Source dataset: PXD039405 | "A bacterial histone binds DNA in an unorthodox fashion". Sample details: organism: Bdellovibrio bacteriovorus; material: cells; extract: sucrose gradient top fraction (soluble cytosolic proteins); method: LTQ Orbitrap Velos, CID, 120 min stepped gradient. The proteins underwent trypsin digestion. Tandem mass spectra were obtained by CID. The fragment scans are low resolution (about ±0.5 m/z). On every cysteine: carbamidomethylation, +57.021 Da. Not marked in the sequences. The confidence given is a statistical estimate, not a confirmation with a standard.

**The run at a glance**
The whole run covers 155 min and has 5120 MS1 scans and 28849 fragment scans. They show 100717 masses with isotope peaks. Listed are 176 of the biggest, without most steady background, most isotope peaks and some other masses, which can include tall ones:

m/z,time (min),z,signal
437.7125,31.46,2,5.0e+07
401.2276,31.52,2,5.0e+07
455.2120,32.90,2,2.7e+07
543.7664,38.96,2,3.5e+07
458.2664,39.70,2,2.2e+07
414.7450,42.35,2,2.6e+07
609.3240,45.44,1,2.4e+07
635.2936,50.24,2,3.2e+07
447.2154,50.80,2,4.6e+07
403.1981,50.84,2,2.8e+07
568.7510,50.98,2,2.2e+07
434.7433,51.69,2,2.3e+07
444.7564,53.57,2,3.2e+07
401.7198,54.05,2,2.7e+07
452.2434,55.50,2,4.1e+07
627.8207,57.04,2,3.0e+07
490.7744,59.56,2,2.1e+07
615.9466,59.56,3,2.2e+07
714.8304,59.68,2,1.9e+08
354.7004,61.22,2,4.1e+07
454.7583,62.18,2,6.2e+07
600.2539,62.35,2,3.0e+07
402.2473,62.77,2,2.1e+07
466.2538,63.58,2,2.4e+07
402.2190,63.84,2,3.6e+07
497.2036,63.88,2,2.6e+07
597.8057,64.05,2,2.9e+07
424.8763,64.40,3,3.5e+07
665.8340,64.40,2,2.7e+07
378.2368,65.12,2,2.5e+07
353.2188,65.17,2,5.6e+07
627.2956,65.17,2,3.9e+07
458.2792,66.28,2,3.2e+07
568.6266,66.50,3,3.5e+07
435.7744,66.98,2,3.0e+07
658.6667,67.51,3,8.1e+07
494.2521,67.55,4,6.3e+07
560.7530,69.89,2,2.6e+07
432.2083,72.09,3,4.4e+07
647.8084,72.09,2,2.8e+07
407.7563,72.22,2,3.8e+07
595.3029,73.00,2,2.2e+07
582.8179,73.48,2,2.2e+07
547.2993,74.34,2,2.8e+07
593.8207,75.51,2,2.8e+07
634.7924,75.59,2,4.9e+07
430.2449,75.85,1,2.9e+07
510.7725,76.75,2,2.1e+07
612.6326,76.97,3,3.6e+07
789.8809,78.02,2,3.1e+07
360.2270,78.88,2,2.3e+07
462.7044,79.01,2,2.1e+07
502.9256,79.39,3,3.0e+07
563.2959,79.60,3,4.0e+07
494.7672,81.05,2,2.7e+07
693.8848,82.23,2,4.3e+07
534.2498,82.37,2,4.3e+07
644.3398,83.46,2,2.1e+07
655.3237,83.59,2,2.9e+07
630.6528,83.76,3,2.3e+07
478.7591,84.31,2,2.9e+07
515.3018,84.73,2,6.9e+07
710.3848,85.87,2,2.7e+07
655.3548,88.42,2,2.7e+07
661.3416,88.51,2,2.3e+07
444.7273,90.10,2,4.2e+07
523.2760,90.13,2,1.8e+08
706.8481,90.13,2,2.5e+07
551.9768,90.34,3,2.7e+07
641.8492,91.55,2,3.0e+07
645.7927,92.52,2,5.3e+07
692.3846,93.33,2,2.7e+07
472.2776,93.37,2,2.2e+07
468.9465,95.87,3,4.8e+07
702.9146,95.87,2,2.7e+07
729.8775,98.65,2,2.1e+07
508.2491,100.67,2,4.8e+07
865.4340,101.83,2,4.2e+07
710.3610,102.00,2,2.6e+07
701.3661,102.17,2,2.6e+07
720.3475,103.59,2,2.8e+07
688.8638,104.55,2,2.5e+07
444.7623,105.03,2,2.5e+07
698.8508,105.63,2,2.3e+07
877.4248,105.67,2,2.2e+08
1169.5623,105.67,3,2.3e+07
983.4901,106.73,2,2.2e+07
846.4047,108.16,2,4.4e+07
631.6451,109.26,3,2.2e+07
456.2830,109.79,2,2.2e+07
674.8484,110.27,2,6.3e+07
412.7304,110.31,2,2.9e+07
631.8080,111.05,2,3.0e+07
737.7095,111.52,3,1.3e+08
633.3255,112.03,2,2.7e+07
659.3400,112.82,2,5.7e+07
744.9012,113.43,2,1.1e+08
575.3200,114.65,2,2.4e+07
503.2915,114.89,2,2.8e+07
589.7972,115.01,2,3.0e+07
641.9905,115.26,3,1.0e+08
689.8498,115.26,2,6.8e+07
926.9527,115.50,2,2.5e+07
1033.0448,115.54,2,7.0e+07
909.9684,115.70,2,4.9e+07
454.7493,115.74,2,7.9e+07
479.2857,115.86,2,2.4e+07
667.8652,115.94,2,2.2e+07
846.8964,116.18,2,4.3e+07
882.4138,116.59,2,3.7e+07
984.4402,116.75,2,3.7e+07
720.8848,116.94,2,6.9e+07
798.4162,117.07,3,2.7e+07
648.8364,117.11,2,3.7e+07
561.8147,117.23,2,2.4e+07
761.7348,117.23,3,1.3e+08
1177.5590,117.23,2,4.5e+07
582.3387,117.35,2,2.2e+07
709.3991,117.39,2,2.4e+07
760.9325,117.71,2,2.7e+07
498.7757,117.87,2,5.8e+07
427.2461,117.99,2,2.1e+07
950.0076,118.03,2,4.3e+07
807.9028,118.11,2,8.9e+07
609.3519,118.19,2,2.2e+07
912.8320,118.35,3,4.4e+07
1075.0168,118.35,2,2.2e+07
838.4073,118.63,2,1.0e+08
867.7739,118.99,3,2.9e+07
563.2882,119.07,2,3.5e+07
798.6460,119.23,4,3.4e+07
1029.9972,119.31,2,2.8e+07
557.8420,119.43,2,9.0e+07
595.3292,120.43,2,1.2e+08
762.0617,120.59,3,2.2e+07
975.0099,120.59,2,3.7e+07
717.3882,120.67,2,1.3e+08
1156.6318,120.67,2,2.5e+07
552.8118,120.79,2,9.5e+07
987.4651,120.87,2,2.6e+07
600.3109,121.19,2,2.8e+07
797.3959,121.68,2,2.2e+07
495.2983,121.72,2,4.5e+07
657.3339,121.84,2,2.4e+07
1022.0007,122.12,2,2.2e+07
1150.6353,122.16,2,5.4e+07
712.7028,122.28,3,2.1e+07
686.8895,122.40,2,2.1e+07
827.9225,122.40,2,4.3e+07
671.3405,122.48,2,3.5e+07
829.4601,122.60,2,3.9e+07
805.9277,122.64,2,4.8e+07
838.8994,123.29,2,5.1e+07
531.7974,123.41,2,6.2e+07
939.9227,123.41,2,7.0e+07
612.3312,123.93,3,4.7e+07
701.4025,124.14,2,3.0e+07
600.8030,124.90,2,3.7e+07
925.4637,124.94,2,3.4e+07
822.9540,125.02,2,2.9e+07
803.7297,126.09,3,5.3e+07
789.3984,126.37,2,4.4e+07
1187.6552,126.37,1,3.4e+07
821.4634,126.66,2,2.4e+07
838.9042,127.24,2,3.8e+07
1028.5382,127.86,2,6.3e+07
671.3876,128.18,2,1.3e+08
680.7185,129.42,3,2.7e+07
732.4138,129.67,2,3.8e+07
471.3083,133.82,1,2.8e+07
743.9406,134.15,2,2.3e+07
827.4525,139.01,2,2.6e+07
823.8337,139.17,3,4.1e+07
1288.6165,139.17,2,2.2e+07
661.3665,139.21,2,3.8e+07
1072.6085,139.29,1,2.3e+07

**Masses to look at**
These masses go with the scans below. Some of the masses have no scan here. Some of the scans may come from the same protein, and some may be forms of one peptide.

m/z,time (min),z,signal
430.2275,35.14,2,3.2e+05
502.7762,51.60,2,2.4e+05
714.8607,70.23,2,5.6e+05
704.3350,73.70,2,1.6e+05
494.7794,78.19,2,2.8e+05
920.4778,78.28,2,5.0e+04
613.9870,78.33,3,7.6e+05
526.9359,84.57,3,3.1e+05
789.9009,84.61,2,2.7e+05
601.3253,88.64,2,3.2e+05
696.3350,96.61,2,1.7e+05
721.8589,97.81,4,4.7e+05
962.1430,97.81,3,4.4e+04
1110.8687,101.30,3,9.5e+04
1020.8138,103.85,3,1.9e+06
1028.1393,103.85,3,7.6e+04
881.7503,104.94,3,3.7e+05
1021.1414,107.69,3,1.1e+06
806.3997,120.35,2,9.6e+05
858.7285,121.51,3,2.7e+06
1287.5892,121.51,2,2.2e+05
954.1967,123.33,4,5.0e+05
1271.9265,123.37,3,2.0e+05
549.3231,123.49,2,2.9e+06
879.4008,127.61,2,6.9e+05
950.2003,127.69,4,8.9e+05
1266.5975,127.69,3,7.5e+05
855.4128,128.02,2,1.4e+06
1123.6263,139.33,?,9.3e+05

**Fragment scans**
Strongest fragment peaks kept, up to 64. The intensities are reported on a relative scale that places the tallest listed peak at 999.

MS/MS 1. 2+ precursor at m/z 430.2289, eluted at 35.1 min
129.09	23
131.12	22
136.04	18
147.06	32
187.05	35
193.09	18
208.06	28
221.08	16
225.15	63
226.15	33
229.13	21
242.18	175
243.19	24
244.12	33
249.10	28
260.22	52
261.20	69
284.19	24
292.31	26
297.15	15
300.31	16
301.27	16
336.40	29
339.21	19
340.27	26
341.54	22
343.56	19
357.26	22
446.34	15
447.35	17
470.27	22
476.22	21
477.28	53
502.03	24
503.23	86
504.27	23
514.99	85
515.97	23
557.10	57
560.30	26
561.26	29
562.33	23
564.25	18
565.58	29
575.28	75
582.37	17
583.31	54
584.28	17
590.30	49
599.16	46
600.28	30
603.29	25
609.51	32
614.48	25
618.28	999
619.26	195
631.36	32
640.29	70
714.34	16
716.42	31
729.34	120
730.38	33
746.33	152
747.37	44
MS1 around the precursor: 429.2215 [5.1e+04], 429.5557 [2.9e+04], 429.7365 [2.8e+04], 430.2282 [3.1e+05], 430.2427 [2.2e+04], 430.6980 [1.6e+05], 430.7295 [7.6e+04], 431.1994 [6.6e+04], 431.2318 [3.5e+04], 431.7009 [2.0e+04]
Peptide: IQDLENK (confidence 99%)
Interpreted peaks: y1-H2O (129.09), y1 (147.06), b2-NH3 (225.15), b2 (242.18), y2-NH3 (244.12), y2 (261.20), b4 (470.27), y4 (503.23), y4+i (504.27), y5 (618.28), y5+i (619.26), y6-NH3 (729.34), y6-NH3+i (730.38), y6 (746.33), y6+i (747.37)

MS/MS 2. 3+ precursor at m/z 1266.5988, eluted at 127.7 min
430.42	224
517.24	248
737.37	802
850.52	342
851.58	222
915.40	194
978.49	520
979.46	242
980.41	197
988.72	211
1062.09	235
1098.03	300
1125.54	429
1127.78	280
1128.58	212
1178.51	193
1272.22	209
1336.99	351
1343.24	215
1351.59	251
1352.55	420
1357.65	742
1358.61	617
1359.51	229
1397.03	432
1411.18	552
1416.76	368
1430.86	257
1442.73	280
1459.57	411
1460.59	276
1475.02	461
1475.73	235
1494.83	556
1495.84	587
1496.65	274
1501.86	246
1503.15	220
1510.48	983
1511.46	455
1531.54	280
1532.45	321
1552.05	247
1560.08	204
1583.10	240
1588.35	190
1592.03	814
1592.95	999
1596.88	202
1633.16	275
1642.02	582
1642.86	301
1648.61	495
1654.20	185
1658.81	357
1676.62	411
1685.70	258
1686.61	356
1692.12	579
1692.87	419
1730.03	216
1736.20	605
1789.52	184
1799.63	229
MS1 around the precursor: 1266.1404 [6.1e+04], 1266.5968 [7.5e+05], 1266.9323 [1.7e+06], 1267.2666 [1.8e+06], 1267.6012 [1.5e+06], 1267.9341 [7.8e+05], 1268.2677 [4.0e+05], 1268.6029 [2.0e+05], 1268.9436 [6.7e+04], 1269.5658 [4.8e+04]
Peptide: TNLSSLYTSEKAFYAEYTAYHTMFGAIGYSPEGK (confidence 99%)
Interpreted peaks: y4 (430.42), y5 (517.24), y7 (737.37), y8 (850.52), y8+i (851.58), y17(2+) (915.40), y10 (978.49), y10+i (979.46), y11 (1125.54), y21(2+) (1178.51), b23(2+) (1336.99), y24(2+) (1351.59), y13 (1357.65), y13+i (1358.61), b13 (1442.73), y26(2+) (1459.57), b26(2+) (1475.02), y14 (1494.83), y14+i (1495.84), y27(2+) (1510.48), b27(2+) (1531.54), b28(2+) (1560.08), y28(2+) (1592.03), y29(2+) (1648.61), b15-H2O (1658.81), y30(2+) (1692.12)

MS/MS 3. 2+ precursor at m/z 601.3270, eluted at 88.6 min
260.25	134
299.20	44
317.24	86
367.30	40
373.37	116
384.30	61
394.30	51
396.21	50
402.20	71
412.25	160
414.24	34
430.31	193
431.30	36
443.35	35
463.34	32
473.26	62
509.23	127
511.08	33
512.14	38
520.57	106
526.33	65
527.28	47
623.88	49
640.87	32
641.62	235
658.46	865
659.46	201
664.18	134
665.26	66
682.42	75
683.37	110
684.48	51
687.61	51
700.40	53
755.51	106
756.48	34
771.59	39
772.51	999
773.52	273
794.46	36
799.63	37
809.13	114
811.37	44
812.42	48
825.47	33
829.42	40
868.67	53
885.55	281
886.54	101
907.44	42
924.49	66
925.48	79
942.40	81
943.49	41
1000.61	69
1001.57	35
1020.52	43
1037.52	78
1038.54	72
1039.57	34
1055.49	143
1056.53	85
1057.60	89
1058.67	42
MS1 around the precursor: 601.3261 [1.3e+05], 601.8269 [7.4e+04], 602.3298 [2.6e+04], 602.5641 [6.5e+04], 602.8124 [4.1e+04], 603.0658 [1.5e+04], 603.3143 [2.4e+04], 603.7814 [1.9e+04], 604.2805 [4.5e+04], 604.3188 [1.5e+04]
Peptide: GSGDLNGVEIIK (confidence 99%)
Interpreted peaks: y2 (260.25), b4-H2O (299.20), b4 (317.24), y3 (373.37), a5 (402.20), b5-H2O (412.25), b5 (430.31), b5+i (431.30), y8(2+) (443.35), y10-H2O(2+) (520.57), b6-H2O (526.33), y6 (658.46), y6+i (659.46), b8-H2O (682.42), b8-NH3 (683.37), b8-NH3+i (684.48), b8 (700.40), y7-NH3 (755.51), y7-NH3+i (756.48), y7 (772.51), y7+i (773.52), b9-H2O (811.37), b9-NH3 (812.42), b9 (829.42), y8 (885.55), y8+i (886.54), b10-H2O (924.49), b10-NH3 (925.48), b10 (942.40), b10+i (943.49), y9 (1000.61), y9+i (1001.57), b11-H2O (1037.52), b11 (1055.49), b11+i (1056.53), y10 (1057.60), y10+i (1058.67)

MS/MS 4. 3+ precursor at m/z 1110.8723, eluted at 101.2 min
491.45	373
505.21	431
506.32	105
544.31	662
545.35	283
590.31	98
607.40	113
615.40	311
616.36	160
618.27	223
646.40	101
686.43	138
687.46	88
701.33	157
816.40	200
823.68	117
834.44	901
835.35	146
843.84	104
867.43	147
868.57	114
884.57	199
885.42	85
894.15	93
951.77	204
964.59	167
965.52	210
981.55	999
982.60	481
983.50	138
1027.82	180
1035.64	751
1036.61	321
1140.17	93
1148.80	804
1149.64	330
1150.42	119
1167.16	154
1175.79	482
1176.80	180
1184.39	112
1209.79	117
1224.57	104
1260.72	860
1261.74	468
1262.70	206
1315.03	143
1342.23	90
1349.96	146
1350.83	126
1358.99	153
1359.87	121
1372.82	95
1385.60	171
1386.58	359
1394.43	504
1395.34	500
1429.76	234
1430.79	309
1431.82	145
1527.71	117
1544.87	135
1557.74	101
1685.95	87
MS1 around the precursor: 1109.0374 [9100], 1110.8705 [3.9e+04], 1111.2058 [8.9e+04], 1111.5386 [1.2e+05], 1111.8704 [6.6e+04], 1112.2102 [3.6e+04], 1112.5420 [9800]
Peptide: LRYNVGFNAPGAPEAGATN(+0.98)GYNNPPTAAPGNTR (confidence 75%); else LRYNVGFN(+0.98)APGAPEAGATNGYNNPPTAAPGNTR (confidence 10%)
Interpreted peaks (top candidate): y10(2+) (491.45), y5 (544.31), y5+i (545.35), y6 (615.40), y6+i (616.36), b5 (646.40), y7 (686.43), y16(2+) (823.68), b17-H2O(2+) (834.44), b17(2+) (843.84), y9 (884.57), y9+i (885.42), b18(2+) (894.15), b19(2+) (951.77), b8 (964.59), y10 (981.55), y10+i (982.60), b9 (1035.64), b9+i (1036.61), y24(2+) (1148.80), b23(2+) (1175.79), y25(2+) (1184.39), y12 (1209.79), b24(2+) (1224.57), b12 (1260.72), b12+i (1261.74), b27(2+) (1358.99), y13 (1372.82), b28(2+) (1394.43), y14 (1429.76), y15-NH3 (1527.71), y15 (1544.87), b15 (1557.74), b17 (1685.95)

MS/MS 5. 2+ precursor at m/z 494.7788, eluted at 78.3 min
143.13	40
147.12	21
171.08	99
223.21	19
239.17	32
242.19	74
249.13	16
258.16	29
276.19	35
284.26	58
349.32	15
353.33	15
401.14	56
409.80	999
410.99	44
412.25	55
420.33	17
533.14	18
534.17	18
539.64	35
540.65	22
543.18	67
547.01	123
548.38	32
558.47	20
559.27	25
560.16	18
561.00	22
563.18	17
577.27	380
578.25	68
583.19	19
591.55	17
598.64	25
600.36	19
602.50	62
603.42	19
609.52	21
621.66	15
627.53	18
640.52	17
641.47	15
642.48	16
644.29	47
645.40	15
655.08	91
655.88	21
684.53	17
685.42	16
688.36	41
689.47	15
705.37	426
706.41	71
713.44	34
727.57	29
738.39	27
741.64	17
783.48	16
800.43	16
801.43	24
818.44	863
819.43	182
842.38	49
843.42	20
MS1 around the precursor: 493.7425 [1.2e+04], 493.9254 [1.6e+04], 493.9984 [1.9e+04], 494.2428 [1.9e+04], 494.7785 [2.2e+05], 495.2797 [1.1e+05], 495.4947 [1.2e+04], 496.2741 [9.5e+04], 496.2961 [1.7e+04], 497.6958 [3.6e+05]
Peptide: AVLQMGLEK (confidence 99%)
Interpreted peaks: a2 (143.13), y1 (147.12), b2 (171.08), y2-H2O (258.16), y2 (276.19), b3 (284.26), y7(2+) (409.80), b4 (412.25), b5 (543.18), y5-H2O (559.27), y5 (577.27), y5+i (578.25), y6-NH3 (688.36), y6-NH3+i (689.47), y6 (705.37), y6+i (706.41), b7 (713.44), y7-NH3 (801.43), y7 (818.44), y7+i (819.43), b8 (842.38), b8+i (843.42)

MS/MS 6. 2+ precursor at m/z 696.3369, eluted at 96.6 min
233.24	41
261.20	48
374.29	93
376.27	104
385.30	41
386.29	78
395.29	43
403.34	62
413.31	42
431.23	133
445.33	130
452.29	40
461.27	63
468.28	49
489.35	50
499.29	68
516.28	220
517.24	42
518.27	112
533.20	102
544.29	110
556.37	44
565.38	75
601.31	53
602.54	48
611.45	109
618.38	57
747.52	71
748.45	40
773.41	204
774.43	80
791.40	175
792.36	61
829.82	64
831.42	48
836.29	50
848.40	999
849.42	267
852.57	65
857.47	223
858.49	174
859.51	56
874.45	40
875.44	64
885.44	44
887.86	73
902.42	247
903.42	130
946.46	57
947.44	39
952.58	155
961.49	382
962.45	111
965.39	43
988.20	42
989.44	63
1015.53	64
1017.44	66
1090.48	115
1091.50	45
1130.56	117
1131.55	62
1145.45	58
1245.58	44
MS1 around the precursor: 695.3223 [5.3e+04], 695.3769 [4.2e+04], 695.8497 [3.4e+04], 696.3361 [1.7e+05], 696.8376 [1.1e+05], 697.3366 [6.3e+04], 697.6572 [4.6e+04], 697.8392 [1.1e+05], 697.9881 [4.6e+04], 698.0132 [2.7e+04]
Peptide: LGMELGLCDQQK (confidence 99%)
Interpreted peaks: y3-H2O (385.30), y3-NH3 (386.29), b4-H2O (413.31), b4 (431.23), a5 (516.28), y4 (518.27), b5 (544.29), b6 (601.31), y10(2+) (611.45), y6-H2O (773.41), y6-H2O+i (774.43), y6 (791.40), y6+i (792.36), y7-NH3 (831.42), y7 (848.40), y7+i (849.42), b8 (874.45), y8 (961.49), y8+i (962.45), b9 (989.44), y9 (1090.48), y9+i (1091.50), b11 (1245.58)

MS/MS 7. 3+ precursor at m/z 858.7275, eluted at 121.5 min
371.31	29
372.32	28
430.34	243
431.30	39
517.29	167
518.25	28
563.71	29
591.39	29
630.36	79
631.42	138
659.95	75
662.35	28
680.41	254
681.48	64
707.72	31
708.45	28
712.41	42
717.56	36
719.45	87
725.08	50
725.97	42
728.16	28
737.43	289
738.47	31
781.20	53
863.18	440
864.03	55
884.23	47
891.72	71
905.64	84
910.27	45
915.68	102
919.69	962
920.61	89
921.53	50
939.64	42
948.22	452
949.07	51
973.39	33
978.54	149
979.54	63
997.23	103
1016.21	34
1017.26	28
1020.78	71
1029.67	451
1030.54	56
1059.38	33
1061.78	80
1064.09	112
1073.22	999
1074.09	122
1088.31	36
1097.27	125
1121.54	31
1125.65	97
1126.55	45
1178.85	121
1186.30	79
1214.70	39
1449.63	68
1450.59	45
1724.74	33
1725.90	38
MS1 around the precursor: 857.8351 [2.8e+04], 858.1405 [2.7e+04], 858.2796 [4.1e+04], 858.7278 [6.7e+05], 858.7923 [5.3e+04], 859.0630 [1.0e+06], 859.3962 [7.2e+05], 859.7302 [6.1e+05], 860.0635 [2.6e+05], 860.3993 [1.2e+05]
Compared with scan 2, the neutral mass is about 1223.61 Da lighter. The peaks in common include scan 2's y4, y5, y7, y10, y11, y17(2+) and y21(2+). Shifted by that mass, divided by the ion's charge: scan 2's b26(2+) to 863.18 (b15(2+) here), b27(2+) to 919.69 (b16(2+) here), b28(2+) to 948.22 (b17(2+) here).
Peptide: AFYAEYTAYHTMFGAIGYSPEGK (confidence 99%)
Interpreted peaks: y4 (430.34), y4+i (431.30), y5 (517.29), y5+i (518.25), b11(2+) (659.95), y6-H2O (662.35), y6 (680.41), y6+i (681.48), y7-H2O (719.45), y7 (737.43), y7+i (738.47), b15(2+) (863.18), y17(2+) (915.68), b16(2+) (919.69), b17(2+) (948.22), y10 (978.54), y10+i (979.54), y18(2+) (997.23), b18(2+) (1029.67), y19(2+) (1061.78), b19-H2O(2+) (1064.09), b19(2+) (1073.22), y20(2+) (1097.27), b20(2+) (1121.54), y11 (1125.65), y11+i (1126.55), y21(2+) (1178.85), b21(2+) (1186.30), b22(2+) (1214.70), b12 (1449.63), b12+i (1450.59), b15 (1724.74), b15+i (1725.90)

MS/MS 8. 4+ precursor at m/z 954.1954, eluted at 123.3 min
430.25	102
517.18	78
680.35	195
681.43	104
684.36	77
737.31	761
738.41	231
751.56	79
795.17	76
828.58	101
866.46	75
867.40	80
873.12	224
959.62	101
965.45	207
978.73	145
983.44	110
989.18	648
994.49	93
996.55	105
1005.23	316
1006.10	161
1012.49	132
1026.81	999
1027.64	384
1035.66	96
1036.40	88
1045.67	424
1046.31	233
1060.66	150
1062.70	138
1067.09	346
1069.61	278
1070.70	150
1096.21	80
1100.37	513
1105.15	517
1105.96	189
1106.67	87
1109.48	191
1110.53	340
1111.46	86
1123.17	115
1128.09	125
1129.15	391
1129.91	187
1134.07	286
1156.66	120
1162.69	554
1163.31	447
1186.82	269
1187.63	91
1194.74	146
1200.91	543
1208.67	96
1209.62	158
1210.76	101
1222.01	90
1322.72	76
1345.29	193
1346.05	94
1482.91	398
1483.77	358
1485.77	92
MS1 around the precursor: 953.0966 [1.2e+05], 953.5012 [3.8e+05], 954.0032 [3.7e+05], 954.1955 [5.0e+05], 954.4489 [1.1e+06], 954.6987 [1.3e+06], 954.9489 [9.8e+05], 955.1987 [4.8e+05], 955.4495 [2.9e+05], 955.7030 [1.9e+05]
Against scan 2, this peptide measures about 15.98 Da heavier. Shared peaks include that scan's y4, y5 and y7. Moved by the same mass, divided by the ion's charge: scan 2's b23(2+) to 1345.29, b26(2+) to 1482.91, y21(2+) to 1186.82.
Peptide: TNLSSLYTSEKAFYAEYTAYHTM(+15.99)FGAIGYSPEGK (confidence 99%)
Interpreted peaks: y4 (430.25), y5 (517.18), y6 (680.35), y6+i (681.43), y7 (737.31), y7+i (738.41), a7 (751.56), y16(2+) (873.12), b25(3+) (965.45), y10 or y26(3+) (978.73), b26(3+) (989.18), y18(2+) (1005.23), b27(3+) or b18-H2O(2+) (1026.81), b18(2+) (1035.66), b28(3+) (1045.67), y19-H2O(2+) (1060.66), y28(3+) (1067.09), y19(2+) (1069.61), y20(2+) (1105.15), b30(3+) (1129.15), y31(3+) (1162.69), y21(2+) (1186.82), b23(2+) (1345.29), b26(2+) (1482.91)

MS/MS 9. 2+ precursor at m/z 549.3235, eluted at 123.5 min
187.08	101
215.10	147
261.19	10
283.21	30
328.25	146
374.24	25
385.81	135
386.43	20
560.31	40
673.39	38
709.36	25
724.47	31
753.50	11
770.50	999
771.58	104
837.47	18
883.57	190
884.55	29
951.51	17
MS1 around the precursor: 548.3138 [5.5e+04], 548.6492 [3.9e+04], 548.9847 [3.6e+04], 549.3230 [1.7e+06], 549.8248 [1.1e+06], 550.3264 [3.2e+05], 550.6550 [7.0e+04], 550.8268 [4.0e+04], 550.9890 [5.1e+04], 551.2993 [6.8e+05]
Peptide: DVLPLWLNK (confidence 99%)
Interpreted peaks: a2 (187.08), b2 (215.10), y2 (261.19), b3 (328.25), y3 (374.24), y6(2+) (385.81), y4 (560.31), y5 (673.39), b6 (724.47), y6-NH3 (753.50), y6 (770.50), y6+i (771.58), b7 (837.47), y7 (883.57), y7+i (884.55), b8 (951.51)

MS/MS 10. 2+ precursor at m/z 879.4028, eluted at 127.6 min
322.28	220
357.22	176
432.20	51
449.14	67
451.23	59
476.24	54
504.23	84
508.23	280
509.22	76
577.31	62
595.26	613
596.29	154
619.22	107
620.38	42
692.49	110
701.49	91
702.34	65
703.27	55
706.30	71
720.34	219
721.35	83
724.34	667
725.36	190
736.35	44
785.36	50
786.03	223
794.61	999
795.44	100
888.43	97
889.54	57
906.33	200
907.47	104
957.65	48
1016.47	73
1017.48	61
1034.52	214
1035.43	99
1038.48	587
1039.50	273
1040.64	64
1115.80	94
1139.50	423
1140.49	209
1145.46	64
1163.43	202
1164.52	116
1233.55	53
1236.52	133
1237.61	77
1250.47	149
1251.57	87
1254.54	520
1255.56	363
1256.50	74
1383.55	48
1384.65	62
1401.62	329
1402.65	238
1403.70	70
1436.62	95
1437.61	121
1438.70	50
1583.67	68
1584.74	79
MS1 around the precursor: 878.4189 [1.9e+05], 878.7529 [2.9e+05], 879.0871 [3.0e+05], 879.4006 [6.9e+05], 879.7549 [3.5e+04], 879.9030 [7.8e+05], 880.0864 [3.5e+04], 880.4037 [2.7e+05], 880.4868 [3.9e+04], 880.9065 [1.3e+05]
Peptide: GLWFDTWQESGEFR (confidence 99%)
Interpreted peaks: y2 (322.28), b3 (357.22), y3 (451.23), a4 (476.24), b4 (504.23), y4 (508.23), y4+i (509.22), y5-H2O (577.31), y5 (595.26), y5+i (596.29), b5 (619.22), b5+i (620.38), y11-H2O(2+) or a6 (692.49), y11(2+) (701.49), y6-H2O (706.30), b6 (720.34), b6+i (721.35), y6 (724.34), y6+i (725.36), y12-H2O(2+) (785.36), y12(2+) (794.61), b7-H2O (888.43), b7-H2O+i (889.54), b7 (906.33), b7+i (907.47), b8-H2O (1016.47), b8 (1034.52), b8+i (1035.43), y8 (1038.48), y8+i (1039.50), y9 (1139.50), y9+i (1140.49), b9-H2O (1145.46), b9 (1163.43), b9+i (1164.52), b10-NH3 (1233.55), y10-H2O (1236.52), b10 (1250.47), b10+i (1251.57), y10 (1254.54), y10+i (1255.56), y11-H2O (1383.55), y11-NH3 (1384.65), y11 (1401.62), y11+i (1402.65), b12 (1436.62), b13 (1583.67), b13+i (1584.74)

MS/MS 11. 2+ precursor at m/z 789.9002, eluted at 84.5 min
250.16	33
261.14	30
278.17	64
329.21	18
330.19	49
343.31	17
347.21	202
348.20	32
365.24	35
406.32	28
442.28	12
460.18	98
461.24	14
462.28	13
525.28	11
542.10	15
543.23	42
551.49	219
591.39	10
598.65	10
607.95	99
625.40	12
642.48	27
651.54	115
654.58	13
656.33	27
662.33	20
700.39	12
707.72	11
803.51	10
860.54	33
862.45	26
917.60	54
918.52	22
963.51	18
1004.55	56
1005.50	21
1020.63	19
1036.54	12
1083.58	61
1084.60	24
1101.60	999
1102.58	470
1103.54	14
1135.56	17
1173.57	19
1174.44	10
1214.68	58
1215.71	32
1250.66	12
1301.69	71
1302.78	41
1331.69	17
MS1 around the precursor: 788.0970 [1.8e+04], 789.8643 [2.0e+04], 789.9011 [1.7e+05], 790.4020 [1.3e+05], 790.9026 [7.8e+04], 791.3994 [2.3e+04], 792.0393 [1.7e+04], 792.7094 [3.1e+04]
Peptide: NYSLPSGGFIHSATK (confidence 99%)
Interpreted peaks: a2 (250.16), b2-NH3 (261.14), b2 (278.17), b3-H2O (347.21), b3 (365.24), y4 (406.32), b4-H2O (460.18), y5 (543.23), y11(2+) (551.49), y12(2+) (607.95), y13-H2O(2+) (642.48), y13(2+) (651.54), y6 (656.33), y8 (860.54), y9 (917.60), y9+i (918.52), y10 (1004.55), y10+i (1005.50), b10 (1036.54), y11-H2O (1083.58), y11 (1101.60), y11+i (1102.58), b11 (1173.57), b11+i (1174.44), y12 (1214.68), y12+i (1215.71), y13 (1301.69), y13+i (1302.78), b13 (1331.69)

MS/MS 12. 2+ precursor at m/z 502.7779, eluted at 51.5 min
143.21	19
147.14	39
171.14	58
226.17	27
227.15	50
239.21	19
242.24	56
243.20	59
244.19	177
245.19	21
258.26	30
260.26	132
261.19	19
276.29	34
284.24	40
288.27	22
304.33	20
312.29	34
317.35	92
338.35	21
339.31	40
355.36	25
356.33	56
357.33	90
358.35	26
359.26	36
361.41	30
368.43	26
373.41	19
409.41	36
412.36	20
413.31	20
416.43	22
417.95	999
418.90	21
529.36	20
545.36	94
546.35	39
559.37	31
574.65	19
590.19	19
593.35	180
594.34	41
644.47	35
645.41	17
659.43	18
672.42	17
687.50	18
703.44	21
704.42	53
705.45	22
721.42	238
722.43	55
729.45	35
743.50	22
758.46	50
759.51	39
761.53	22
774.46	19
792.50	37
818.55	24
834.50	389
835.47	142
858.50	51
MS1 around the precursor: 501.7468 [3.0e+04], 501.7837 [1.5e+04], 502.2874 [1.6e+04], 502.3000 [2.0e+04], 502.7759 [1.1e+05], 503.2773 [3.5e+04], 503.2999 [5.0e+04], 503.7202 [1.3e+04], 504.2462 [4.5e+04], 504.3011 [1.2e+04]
Against scan 5, the neutral mass is about 16.00 Da heavier. The peaks in common include scan 5's b2, b3, y1 and y2. Moved by the same mass: scan 5's b5 to 559.37, b7 to 729.45, b8 to 858.50, y5 to 593.35, y6 to 721.42.
Peptide: AVLQM(+15.99)GLEK (confidence 98%)
Interpreted peaks: a2 (143.21), y1 (147.14), b2 (171.14), y2-H2O (258.26), y2 (276.29), b3 (284.24), y7(2+) (417.95), b5 (559.37), y5 (593.35), y5+i (594.34), y6-H2O (703.44), y6-NH3 (704.42), y6-NH3+i (705.45), y6 (721.42), y6+i (722.43), b7 (729.45), y7 (834.50), y7+i (835.47), b8 (858.50)

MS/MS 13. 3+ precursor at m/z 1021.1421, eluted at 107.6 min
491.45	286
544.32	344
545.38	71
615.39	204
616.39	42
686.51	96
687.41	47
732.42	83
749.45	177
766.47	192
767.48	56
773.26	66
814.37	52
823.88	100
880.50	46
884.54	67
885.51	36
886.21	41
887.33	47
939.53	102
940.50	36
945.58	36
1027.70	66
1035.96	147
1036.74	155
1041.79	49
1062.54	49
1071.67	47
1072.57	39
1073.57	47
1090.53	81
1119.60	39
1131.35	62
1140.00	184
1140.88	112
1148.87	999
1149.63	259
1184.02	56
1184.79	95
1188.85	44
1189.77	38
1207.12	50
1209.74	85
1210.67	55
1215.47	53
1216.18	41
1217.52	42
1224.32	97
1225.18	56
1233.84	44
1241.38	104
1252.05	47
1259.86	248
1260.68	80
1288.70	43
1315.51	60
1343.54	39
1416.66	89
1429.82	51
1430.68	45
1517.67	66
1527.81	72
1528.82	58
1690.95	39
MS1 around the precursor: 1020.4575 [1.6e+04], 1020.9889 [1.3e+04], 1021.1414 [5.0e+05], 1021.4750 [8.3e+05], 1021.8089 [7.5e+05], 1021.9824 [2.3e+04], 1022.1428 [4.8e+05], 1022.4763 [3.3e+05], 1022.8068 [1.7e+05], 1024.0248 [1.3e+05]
Peptide: YNVGFNAPGAPEAGATNGYNN(+0.98)PPTAAPGNTR (confidence 40%); else YNVGFNAPGAPEAGATNGYN(+0.98)NPPTAAPGNTR (confidence 40%); else YNVGFNAPGAPEAGATN(+0.98)GYNNPPTAAPGNTR (confidence 15%)
Interpreted peaks (top candidate): y10(2+) (491.45), y5 (544.32), y5+i (545.38), y6 (615.39), y6+i (616.39), y7 (686.51), b7-NH3 (749.45), b7 (766.47), b7+i (767.48), y15(2+) (773.26), y16(2+) (823.88), y9 (884.54), y9+i (885.51), y21(2+) (1035.96), y24-H2O(2+) or y24-NH3(2+) (1140.00), y24(2+) (1148.87), y25(2+) (1184.02), b24(2+) (1188.85), b12 (1217.52), b25(2+) (1224.32), y26(2+) (1241.38), b26(2+) (1259.86), b13 (1288.70), b15 (1416.66), b16 (1517.67)

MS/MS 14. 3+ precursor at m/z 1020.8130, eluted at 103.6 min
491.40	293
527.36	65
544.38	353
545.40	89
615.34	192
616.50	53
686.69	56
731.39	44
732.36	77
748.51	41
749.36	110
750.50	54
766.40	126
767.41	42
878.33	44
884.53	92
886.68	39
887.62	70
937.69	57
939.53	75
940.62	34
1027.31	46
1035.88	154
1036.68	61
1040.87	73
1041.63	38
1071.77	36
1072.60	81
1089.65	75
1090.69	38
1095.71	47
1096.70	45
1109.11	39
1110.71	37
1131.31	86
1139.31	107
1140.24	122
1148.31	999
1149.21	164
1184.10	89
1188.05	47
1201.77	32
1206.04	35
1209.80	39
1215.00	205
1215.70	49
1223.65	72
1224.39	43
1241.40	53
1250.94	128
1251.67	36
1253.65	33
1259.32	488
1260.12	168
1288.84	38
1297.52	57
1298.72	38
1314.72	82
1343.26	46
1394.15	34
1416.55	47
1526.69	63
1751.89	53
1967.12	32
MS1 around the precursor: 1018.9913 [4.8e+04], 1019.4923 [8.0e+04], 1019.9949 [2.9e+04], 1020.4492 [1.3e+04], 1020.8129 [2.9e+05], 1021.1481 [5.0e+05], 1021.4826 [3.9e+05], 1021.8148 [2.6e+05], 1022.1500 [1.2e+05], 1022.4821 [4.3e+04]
Peptide: YNVGFNAPGAPEAGATNGYNNPPTAAPGNTR (confidence 90%)
Interpreted peaks: y10(2+) (491.40), y5-NH3 (527.36), y5 (544.38), y5+i (545.40), y6 (615.34), y6+i (616.50), b7-H2O (748.51), b7-NH3 (749.36), b7 (766.40), b7+i (767.41), y9 (884.53), y21(2+) (1035.88), y11 (1095.71), y24-H2O(2+) (1139.31), y24(2+) (1148.31), b24(2+) (1188.05), y12 (1209.80), b25-H2O(2+) or b25-NH3(2+) (1215.00), b25(2+) (1223.65), b26(2+) (1259.32), b13 (1288.84), b15 (1416.55)

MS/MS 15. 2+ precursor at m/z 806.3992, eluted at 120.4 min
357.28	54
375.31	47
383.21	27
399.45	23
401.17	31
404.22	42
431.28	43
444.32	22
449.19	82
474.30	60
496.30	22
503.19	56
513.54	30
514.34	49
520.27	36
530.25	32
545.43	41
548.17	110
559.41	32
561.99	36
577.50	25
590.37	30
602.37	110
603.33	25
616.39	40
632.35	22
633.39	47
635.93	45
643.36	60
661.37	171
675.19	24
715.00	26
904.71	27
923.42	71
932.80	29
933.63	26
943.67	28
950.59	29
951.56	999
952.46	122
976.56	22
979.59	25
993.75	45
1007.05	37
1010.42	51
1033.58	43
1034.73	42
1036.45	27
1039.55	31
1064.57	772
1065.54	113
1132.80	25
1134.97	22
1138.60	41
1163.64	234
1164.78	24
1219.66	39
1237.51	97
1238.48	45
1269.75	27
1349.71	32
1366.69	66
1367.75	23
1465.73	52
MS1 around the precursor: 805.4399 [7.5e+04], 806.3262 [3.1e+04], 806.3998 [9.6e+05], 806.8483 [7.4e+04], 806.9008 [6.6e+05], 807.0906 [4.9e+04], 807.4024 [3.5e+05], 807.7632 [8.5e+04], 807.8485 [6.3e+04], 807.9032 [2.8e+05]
Peptide: FDGEVLFDSGAVEVK (confidence 99%)
Interpreted peaks: y3-H2O (357.28), y3 (375.31), b4-H2O (431.28), b4 (449.19), y4 (474.30), a5 (520.27), b5-H2O (530.25), y5 (545.43), b5 (548.17), y6 (602.37), y6+i (603.33), a6 (633.39), b6-H2O (643.36), b6 (661.37), b8 (923.42), y9 (951.56), y9+i (952.46), b9 (1010.42), y10 (1064.57), y10+i (1065.54), b11 (1138.60), y11 (1163.64), y11+i (1164.78), b12-H2O (1219.66), b12 (1237.51), b12+i (1238.48), y13 (1349.71), b13 (1366.69), b13+i (1367.75), b14 (1465.73)

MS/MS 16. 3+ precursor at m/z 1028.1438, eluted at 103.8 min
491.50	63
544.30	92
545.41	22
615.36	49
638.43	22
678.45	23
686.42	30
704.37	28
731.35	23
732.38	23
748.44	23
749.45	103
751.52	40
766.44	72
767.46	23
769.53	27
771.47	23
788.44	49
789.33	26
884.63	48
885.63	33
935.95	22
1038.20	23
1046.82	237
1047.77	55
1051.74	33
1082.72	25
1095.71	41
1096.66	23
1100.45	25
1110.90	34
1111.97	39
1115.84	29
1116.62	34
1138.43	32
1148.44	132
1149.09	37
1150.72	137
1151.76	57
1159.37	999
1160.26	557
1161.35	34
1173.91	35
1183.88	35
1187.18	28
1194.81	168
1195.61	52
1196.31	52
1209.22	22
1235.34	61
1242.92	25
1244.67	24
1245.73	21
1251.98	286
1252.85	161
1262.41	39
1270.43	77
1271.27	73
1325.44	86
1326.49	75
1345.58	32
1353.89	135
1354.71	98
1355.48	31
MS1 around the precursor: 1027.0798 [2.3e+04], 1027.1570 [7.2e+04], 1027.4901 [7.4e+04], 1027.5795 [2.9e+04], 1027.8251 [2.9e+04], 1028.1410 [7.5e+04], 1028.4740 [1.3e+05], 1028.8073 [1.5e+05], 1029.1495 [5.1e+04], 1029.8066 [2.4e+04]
Peptide: YNVGFNAPGAPEAGATNGYNNPPTAAPGNTR plus a sodium ion in place of a proton (+21.982 Da), site not determined (confidence 40%)
Interpreted peaks: y5 (544.30), y5+i (545.41), y6 (615.36), y7 (686.42), b7-NH3 (749.45), b7 (766.44), b7+i (767.46), y9 (884.63), y9+i (885.63), y21(2+) (1046.82), y11 (1095.71), y11+i (1096.66), b23(2+) (1148.44), y24(2+) (1159.37), y25(2+) (1194.81), y26(2+) (1251.98), y27(2+) (1325.44), y28(2+) (1353.89)

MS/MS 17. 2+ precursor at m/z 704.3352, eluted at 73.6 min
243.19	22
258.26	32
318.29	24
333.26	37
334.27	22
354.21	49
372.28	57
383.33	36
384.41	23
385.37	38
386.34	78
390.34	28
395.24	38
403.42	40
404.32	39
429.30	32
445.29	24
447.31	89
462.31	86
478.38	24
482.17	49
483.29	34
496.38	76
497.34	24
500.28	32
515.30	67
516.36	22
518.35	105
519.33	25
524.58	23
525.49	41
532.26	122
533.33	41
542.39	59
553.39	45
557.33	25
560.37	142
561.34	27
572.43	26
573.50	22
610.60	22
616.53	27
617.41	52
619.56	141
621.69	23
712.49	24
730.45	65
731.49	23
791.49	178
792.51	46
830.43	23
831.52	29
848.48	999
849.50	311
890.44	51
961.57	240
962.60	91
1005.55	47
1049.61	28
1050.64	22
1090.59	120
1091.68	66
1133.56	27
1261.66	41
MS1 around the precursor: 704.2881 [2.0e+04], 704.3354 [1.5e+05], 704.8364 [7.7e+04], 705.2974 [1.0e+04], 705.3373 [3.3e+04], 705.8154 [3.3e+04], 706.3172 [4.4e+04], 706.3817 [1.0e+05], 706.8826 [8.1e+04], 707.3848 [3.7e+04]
Compared with scan 6, this peptide measures about 16.00 Da heavier. The peaks in common include scan 6's y4, y6, y7, y8 and y9. Shifted by that mass: that scan's b4 to 447.31, b5 to 560.37, b6 to 617.41, b8 to 890.44, b9 to 1005.55.
Peptide: LGM(+15.99)ELGLCDQQK (confidence 99%)
Interpreted peaks: y2-NH3 (258.26), b3 (318.29), y3-H2O (385.37), y3-NH3 (386.34), y3 (403.42), b4-H2O (429.30), b4 (447.31), y4-H2O (500.28), y4 (518.35), y4+i (519.33), a5 (532.26), b5-H2O (542.39), b5 (560.37), b5+i (561.34), b6 (617.41), y10(2+) (619.56), b7-H2O (712.49), b7 (730.45), b7+i (731.49), y6 (791.49), y6+i (792.51), y7-H2O (830.43), y7-NH3 (831.52), y7 (848.48), y7+i (849.50), b8 (890.44), y8 (961.57), y8+i (962.60), b9 (1005.55), y9 (1090.59), y9+i (1091.68), b10 (1133.56), b11 (1261.66)

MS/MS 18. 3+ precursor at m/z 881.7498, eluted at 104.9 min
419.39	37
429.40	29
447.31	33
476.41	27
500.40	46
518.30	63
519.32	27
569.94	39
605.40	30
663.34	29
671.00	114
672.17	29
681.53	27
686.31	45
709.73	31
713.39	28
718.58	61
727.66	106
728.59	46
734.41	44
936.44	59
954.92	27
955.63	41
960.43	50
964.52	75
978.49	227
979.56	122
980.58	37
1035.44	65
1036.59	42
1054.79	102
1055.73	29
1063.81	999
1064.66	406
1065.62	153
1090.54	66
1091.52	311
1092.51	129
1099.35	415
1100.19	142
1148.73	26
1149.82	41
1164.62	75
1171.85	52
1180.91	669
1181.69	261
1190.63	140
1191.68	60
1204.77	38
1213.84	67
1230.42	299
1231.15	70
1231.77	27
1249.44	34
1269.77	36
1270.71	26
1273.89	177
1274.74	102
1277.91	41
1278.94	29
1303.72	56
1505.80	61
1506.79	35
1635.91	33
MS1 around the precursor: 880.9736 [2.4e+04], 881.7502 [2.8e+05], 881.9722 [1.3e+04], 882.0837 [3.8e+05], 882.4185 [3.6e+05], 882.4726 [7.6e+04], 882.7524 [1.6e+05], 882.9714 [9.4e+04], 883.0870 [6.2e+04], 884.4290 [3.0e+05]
Peptide: PSVYAPASVHESDLVLEDEEEEAK (confidence 99%)
Interpreted peaks: b4 (447.31), y4 (476.41), b5-H2O (500.40), b5 (518.30), b5+i (519.32), b11(2+) (569.94), y5 (605.40), b13(2+) (671.00), b7 (686.31), b14(2+) (727.66), y6 (734.41), b18(2+) (955.63), y8-H2O (960.43), y8 (978.49), y19-H2O(2+) (1054.79), y19(2+) (1063.81), y9 (1091.52), y9+i (1092.51), y20(2+) (1099.35), y21(2+) (1180.91), y10 (1190.63), y10+i (1191.68), b22(2+) (1213.84), y22(2+) (1230.42), y23(2+) (1273.89), y11 (1303.72), y13 (1505.80), y13+i (1506.79)

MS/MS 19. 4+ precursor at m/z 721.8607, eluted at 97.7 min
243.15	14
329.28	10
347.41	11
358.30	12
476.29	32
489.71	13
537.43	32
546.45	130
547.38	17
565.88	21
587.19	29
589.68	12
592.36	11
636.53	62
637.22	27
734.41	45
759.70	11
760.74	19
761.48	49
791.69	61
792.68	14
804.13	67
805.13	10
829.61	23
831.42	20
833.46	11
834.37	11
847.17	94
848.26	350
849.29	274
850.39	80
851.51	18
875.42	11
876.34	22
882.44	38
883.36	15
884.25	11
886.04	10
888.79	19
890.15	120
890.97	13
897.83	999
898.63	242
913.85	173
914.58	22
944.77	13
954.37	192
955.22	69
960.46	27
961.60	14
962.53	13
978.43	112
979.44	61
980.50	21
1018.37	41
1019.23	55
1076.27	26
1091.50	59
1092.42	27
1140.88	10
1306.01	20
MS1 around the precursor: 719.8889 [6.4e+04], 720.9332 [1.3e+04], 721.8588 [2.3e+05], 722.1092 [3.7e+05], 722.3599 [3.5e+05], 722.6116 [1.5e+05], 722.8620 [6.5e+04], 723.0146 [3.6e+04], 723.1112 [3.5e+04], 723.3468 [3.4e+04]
Compared with scan 18, the neutral mass is about 241.19 Da heavier. Recurring here: scan 18's y4, y6, y8 and y9. Moved by the same mass, divided by the ion's charge: that scan's b13(2+) to 791.69 (b15(2+) here), b14(2+) to 848.26 (b16(2+) here), b18(2+) to 1076.27 (b20(2+) here).
Peptide: IKPSVYAPASVHESDLVLEDEEEEAK (confidence 99%)
Interpreted peaks: y4 (476.29), y9(2+) (546.45), y6 (734.41), b15(2+) (791.69), y7-H2O (831.42), b23(3+) (847.17), b16(2+) (848.26), b24(3+) (890.15), b17(2+) (897.83), b25(3+) (913.85), b18(2+) (954.37), y8-H2O (960.46), y8-H2O+i (961.60), y8 (978.43), b20(2+) (1076.27), y9 (1091.50), y9+i (1092.42)

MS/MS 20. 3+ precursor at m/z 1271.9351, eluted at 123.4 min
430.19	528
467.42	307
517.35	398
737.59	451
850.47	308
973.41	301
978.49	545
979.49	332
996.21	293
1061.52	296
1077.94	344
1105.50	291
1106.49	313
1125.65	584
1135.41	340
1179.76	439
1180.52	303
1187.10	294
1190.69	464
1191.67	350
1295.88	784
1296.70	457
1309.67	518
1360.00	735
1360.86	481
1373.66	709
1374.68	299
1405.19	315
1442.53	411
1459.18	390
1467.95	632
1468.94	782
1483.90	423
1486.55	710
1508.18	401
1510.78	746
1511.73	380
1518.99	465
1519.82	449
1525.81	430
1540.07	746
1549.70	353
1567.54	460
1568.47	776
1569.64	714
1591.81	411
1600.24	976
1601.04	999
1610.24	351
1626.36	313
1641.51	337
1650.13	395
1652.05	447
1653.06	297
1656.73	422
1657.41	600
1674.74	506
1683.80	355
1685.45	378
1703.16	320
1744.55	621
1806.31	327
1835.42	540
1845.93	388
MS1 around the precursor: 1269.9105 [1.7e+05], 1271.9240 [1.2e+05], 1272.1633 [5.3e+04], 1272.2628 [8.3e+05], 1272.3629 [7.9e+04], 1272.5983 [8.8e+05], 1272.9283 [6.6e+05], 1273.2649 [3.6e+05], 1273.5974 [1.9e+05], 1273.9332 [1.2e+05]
Compared with scan 2, the neutral mass is about 16.01 Da heavier. Shared peaks include scan 2's y4, y5, y8, y10 and y11. Moved by the same mass, divided by the ion's charge: that scan's y13 to 1373.66, y14 to 1510.78, y24(2+) to 1360.00, y26(2+) to 1467.95.
Peptide: TNLSSLYTSEKAFYAEYTAYHTM(+15.99)FGAIGYSPEGK (confidence 99%)
Interpreted peaks: y4 (430.19), y5 (517.35), y8 (850.47), y10 (978.49), y10+i (979.49), y18-H2O(2+) (996.21), y11 (1125.65), y23(2+) (1295.88), y24(2+) (1360.00), y13 (1373.66), y13+i (1374.68), y26(2+) (1467.95), y14 (1510.78), y14+i (1511.73), b32(2+) (1806.31), y17 (1845.93)

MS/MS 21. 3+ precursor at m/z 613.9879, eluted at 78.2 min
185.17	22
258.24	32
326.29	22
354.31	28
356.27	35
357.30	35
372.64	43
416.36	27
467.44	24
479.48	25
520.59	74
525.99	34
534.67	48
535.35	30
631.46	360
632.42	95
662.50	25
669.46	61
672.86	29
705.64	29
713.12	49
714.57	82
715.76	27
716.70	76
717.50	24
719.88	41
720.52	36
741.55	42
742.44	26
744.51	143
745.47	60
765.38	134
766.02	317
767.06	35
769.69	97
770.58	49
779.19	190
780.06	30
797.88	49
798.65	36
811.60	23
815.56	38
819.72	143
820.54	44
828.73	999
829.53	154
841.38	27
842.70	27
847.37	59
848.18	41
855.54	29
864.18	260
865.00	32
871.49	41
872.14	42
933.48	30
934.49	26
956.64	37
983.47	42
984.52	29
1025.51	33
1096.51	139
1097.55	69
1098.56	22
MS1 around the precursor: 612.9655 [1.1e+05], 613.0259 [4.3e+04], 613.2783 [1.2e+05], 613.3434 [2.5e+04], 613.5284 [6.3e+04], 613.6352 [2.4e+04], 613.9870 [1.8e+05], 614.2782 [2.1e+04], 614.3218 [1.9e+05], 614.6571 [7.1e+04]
Peptide: IAVEGHTDSDAIQSGLVK (confidence 99%)
Interpreted peaks: b2 (185.17), y4 (416.36), y6 (631.46), y6+i (632.42), b13(2+) (669.46), b14(2+) (713.12), y14(2+) (714.57), b15(2+) (741.55), y7 (744.51), y7+i (745.47), y15(2+) (779.19), b16(2+) (797.88), y8 (815.56), y16-H2O(2+) (819.72), y16(2+) (828.73), y17(2+) (864.18), b10 (1025.51), b11 (1096.51), b11+i (1097.55)

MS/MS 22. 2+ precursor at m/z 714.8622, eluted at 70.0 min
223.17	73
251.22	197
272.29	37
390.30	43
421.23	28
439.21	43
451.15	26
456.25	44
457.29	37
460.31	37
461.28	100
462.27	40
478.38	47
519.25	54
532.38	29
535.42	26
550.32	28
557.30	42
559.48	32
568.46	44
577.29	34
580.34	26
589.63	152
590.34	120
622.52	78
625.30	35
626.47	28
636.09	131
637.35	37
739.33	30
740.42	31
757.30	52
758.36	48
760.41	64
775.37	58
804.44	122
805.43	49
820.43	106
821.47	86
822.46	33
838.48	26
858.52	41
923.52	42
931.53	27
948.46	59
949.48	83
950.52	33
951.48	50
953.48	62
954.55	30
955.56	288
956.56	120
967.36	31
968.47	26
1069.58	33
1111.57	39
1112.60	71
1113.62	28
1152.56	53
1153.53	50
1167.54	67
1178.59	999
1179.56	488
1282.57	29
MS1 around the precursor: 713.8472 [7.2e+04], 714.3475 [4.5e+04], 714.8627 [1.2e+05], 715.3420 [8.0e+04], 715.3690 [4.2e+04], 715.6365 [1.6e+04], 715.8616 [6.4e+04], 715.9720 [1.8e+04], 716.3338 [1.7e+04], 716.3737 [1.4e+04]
Peptide: HLPQGGFTELSDK (confidence 99%)
Interpreted peaks: a2 (223.17), b2 (251.22), y4 (462.27), y11(2+) (589.63), b6 (590.34), b8-H2O (820.43), b8 (838.48), b9-H2O (949.48), y9 (953.48), y9+i (954.55), b9 (967.36), b11 (1167.54), y11 (1178.59), y11+i (1179.56), b12 (1282.57)

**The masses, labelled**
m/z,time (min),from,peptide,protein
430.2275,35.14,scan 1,IQDLENK,motB
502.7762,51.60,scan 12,AVLQM(+15.99)GLEK,manA
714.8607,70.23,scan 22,HLPQGGFTELSDK,manA
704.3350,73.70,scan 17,LGM(+15.99)ELGLCDQQK,manA
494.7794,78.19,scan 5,AVLQMGLEK,manA
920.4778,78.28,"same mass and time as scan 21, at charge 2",IAVEGHTDSDAIQSGLVK,motB
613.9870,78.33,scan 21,IAVEGHTDSDAIQSGLVK,motB
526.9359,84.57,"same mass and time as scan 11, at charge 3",NYSLPSGGFIHSATK,manA
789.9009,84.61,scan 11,NYSLPSGGFIHSATK,manA
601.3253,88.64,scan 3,GSGDLNGVEIIK,motB
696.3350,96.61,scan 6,LGMELGLCDQQK,manA
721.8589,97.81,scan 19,IKPSVYAPASVHESDLVLEDEEEEAK,pssA
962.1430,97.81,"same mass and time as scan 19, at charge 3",IKPSVYAPASVHESDLVLEDEEEEAK,pssA
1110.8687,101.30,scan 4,LRYNVGFNAPGAPEAGATN(+0.98)GYNNPPTAAPGNTR (site uncertain),pilA
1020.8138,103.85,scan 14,YNVGFNAPGAPEAGATNGYNNPPTAAPGNTR,pilA
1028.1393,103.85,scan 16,"YNVGFNAPGAPEAGATNGYNNPPTAAPGNTR plus a sodium ion in place of a proton (+21.982 Da), site not determined (only a guess)","pilA, if the peptide is right"
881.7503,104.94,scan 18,PSVYAPASVHESDLVLEDEEEEAK,pssA
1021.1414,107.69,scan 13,YNVGFNAPGAPEAGATNGYNN(+0.98)PPTAAPGNTR (site uncertain),pilA
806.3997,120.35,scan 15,FDGEVLFDSGAVEVK,motB
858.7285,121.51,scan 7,AFYAEYTAYHTMFGAIGYSPEGK,pilA
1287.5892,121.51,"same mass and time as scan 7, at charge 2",AFYAEYTAYHTMFGAIGYSPEGK,pilA
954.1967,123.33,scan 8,TNLSSLYTSEKAFYAEYTAYHTM(+15.99)FGAIGYSPEGK,pilA
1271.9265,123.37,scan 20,TNLSSLYTSEKAFYAEYTAYHTM(+15.99)FGAIGYSPEGK,pilA
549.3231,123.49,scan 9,DVLPLWLNK,manA
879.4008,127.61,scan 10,GLWFDTWQESGEFR,manA
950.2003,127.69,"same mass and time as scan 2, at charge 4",TNLSSLYTSEKAFYAEYTAYHTMFGAIGYSPEGK,pilA
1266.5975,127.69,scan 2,TNLSSLYTSEKAFYAEYTAYHTMFGAIGYSPEGK,pilA
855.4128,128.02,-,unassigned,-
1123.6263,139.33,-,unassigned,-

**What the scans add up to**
- Scans 1, 3, 15 and 21: 4 peptides of Flagellar motor protein MotB (motB, Q6MIX5). These scans cover residues 89-100, 110-124, 147-164 and 299-305 of its 319 residues.
- Scans 2, 4, 7, 8, 13, 14 and 20: 4 peptides of Fimbrial protein pilA (pilA, Q6MNG6). These scans cover residues 49-115 of its 190 residues. Scan 16 may belong here too.
- Scans 5, 6, 9, 10, 11, 12, 17 and 22: 6 peptides of Mannose-6-phosphate isomerase (manA, Q6MJ64). These scans cover residues 12-20, 58-69, 84-98, 147-159, 301-309 and 337-350 of its 376 residues.
- Scans 18 and 19: 2 peptides of CDP-diacylglycerol--serine O-phosphatidyltransferase (pssA, Q6MQI3). These scans cover residues 254-279 of its 285 residues.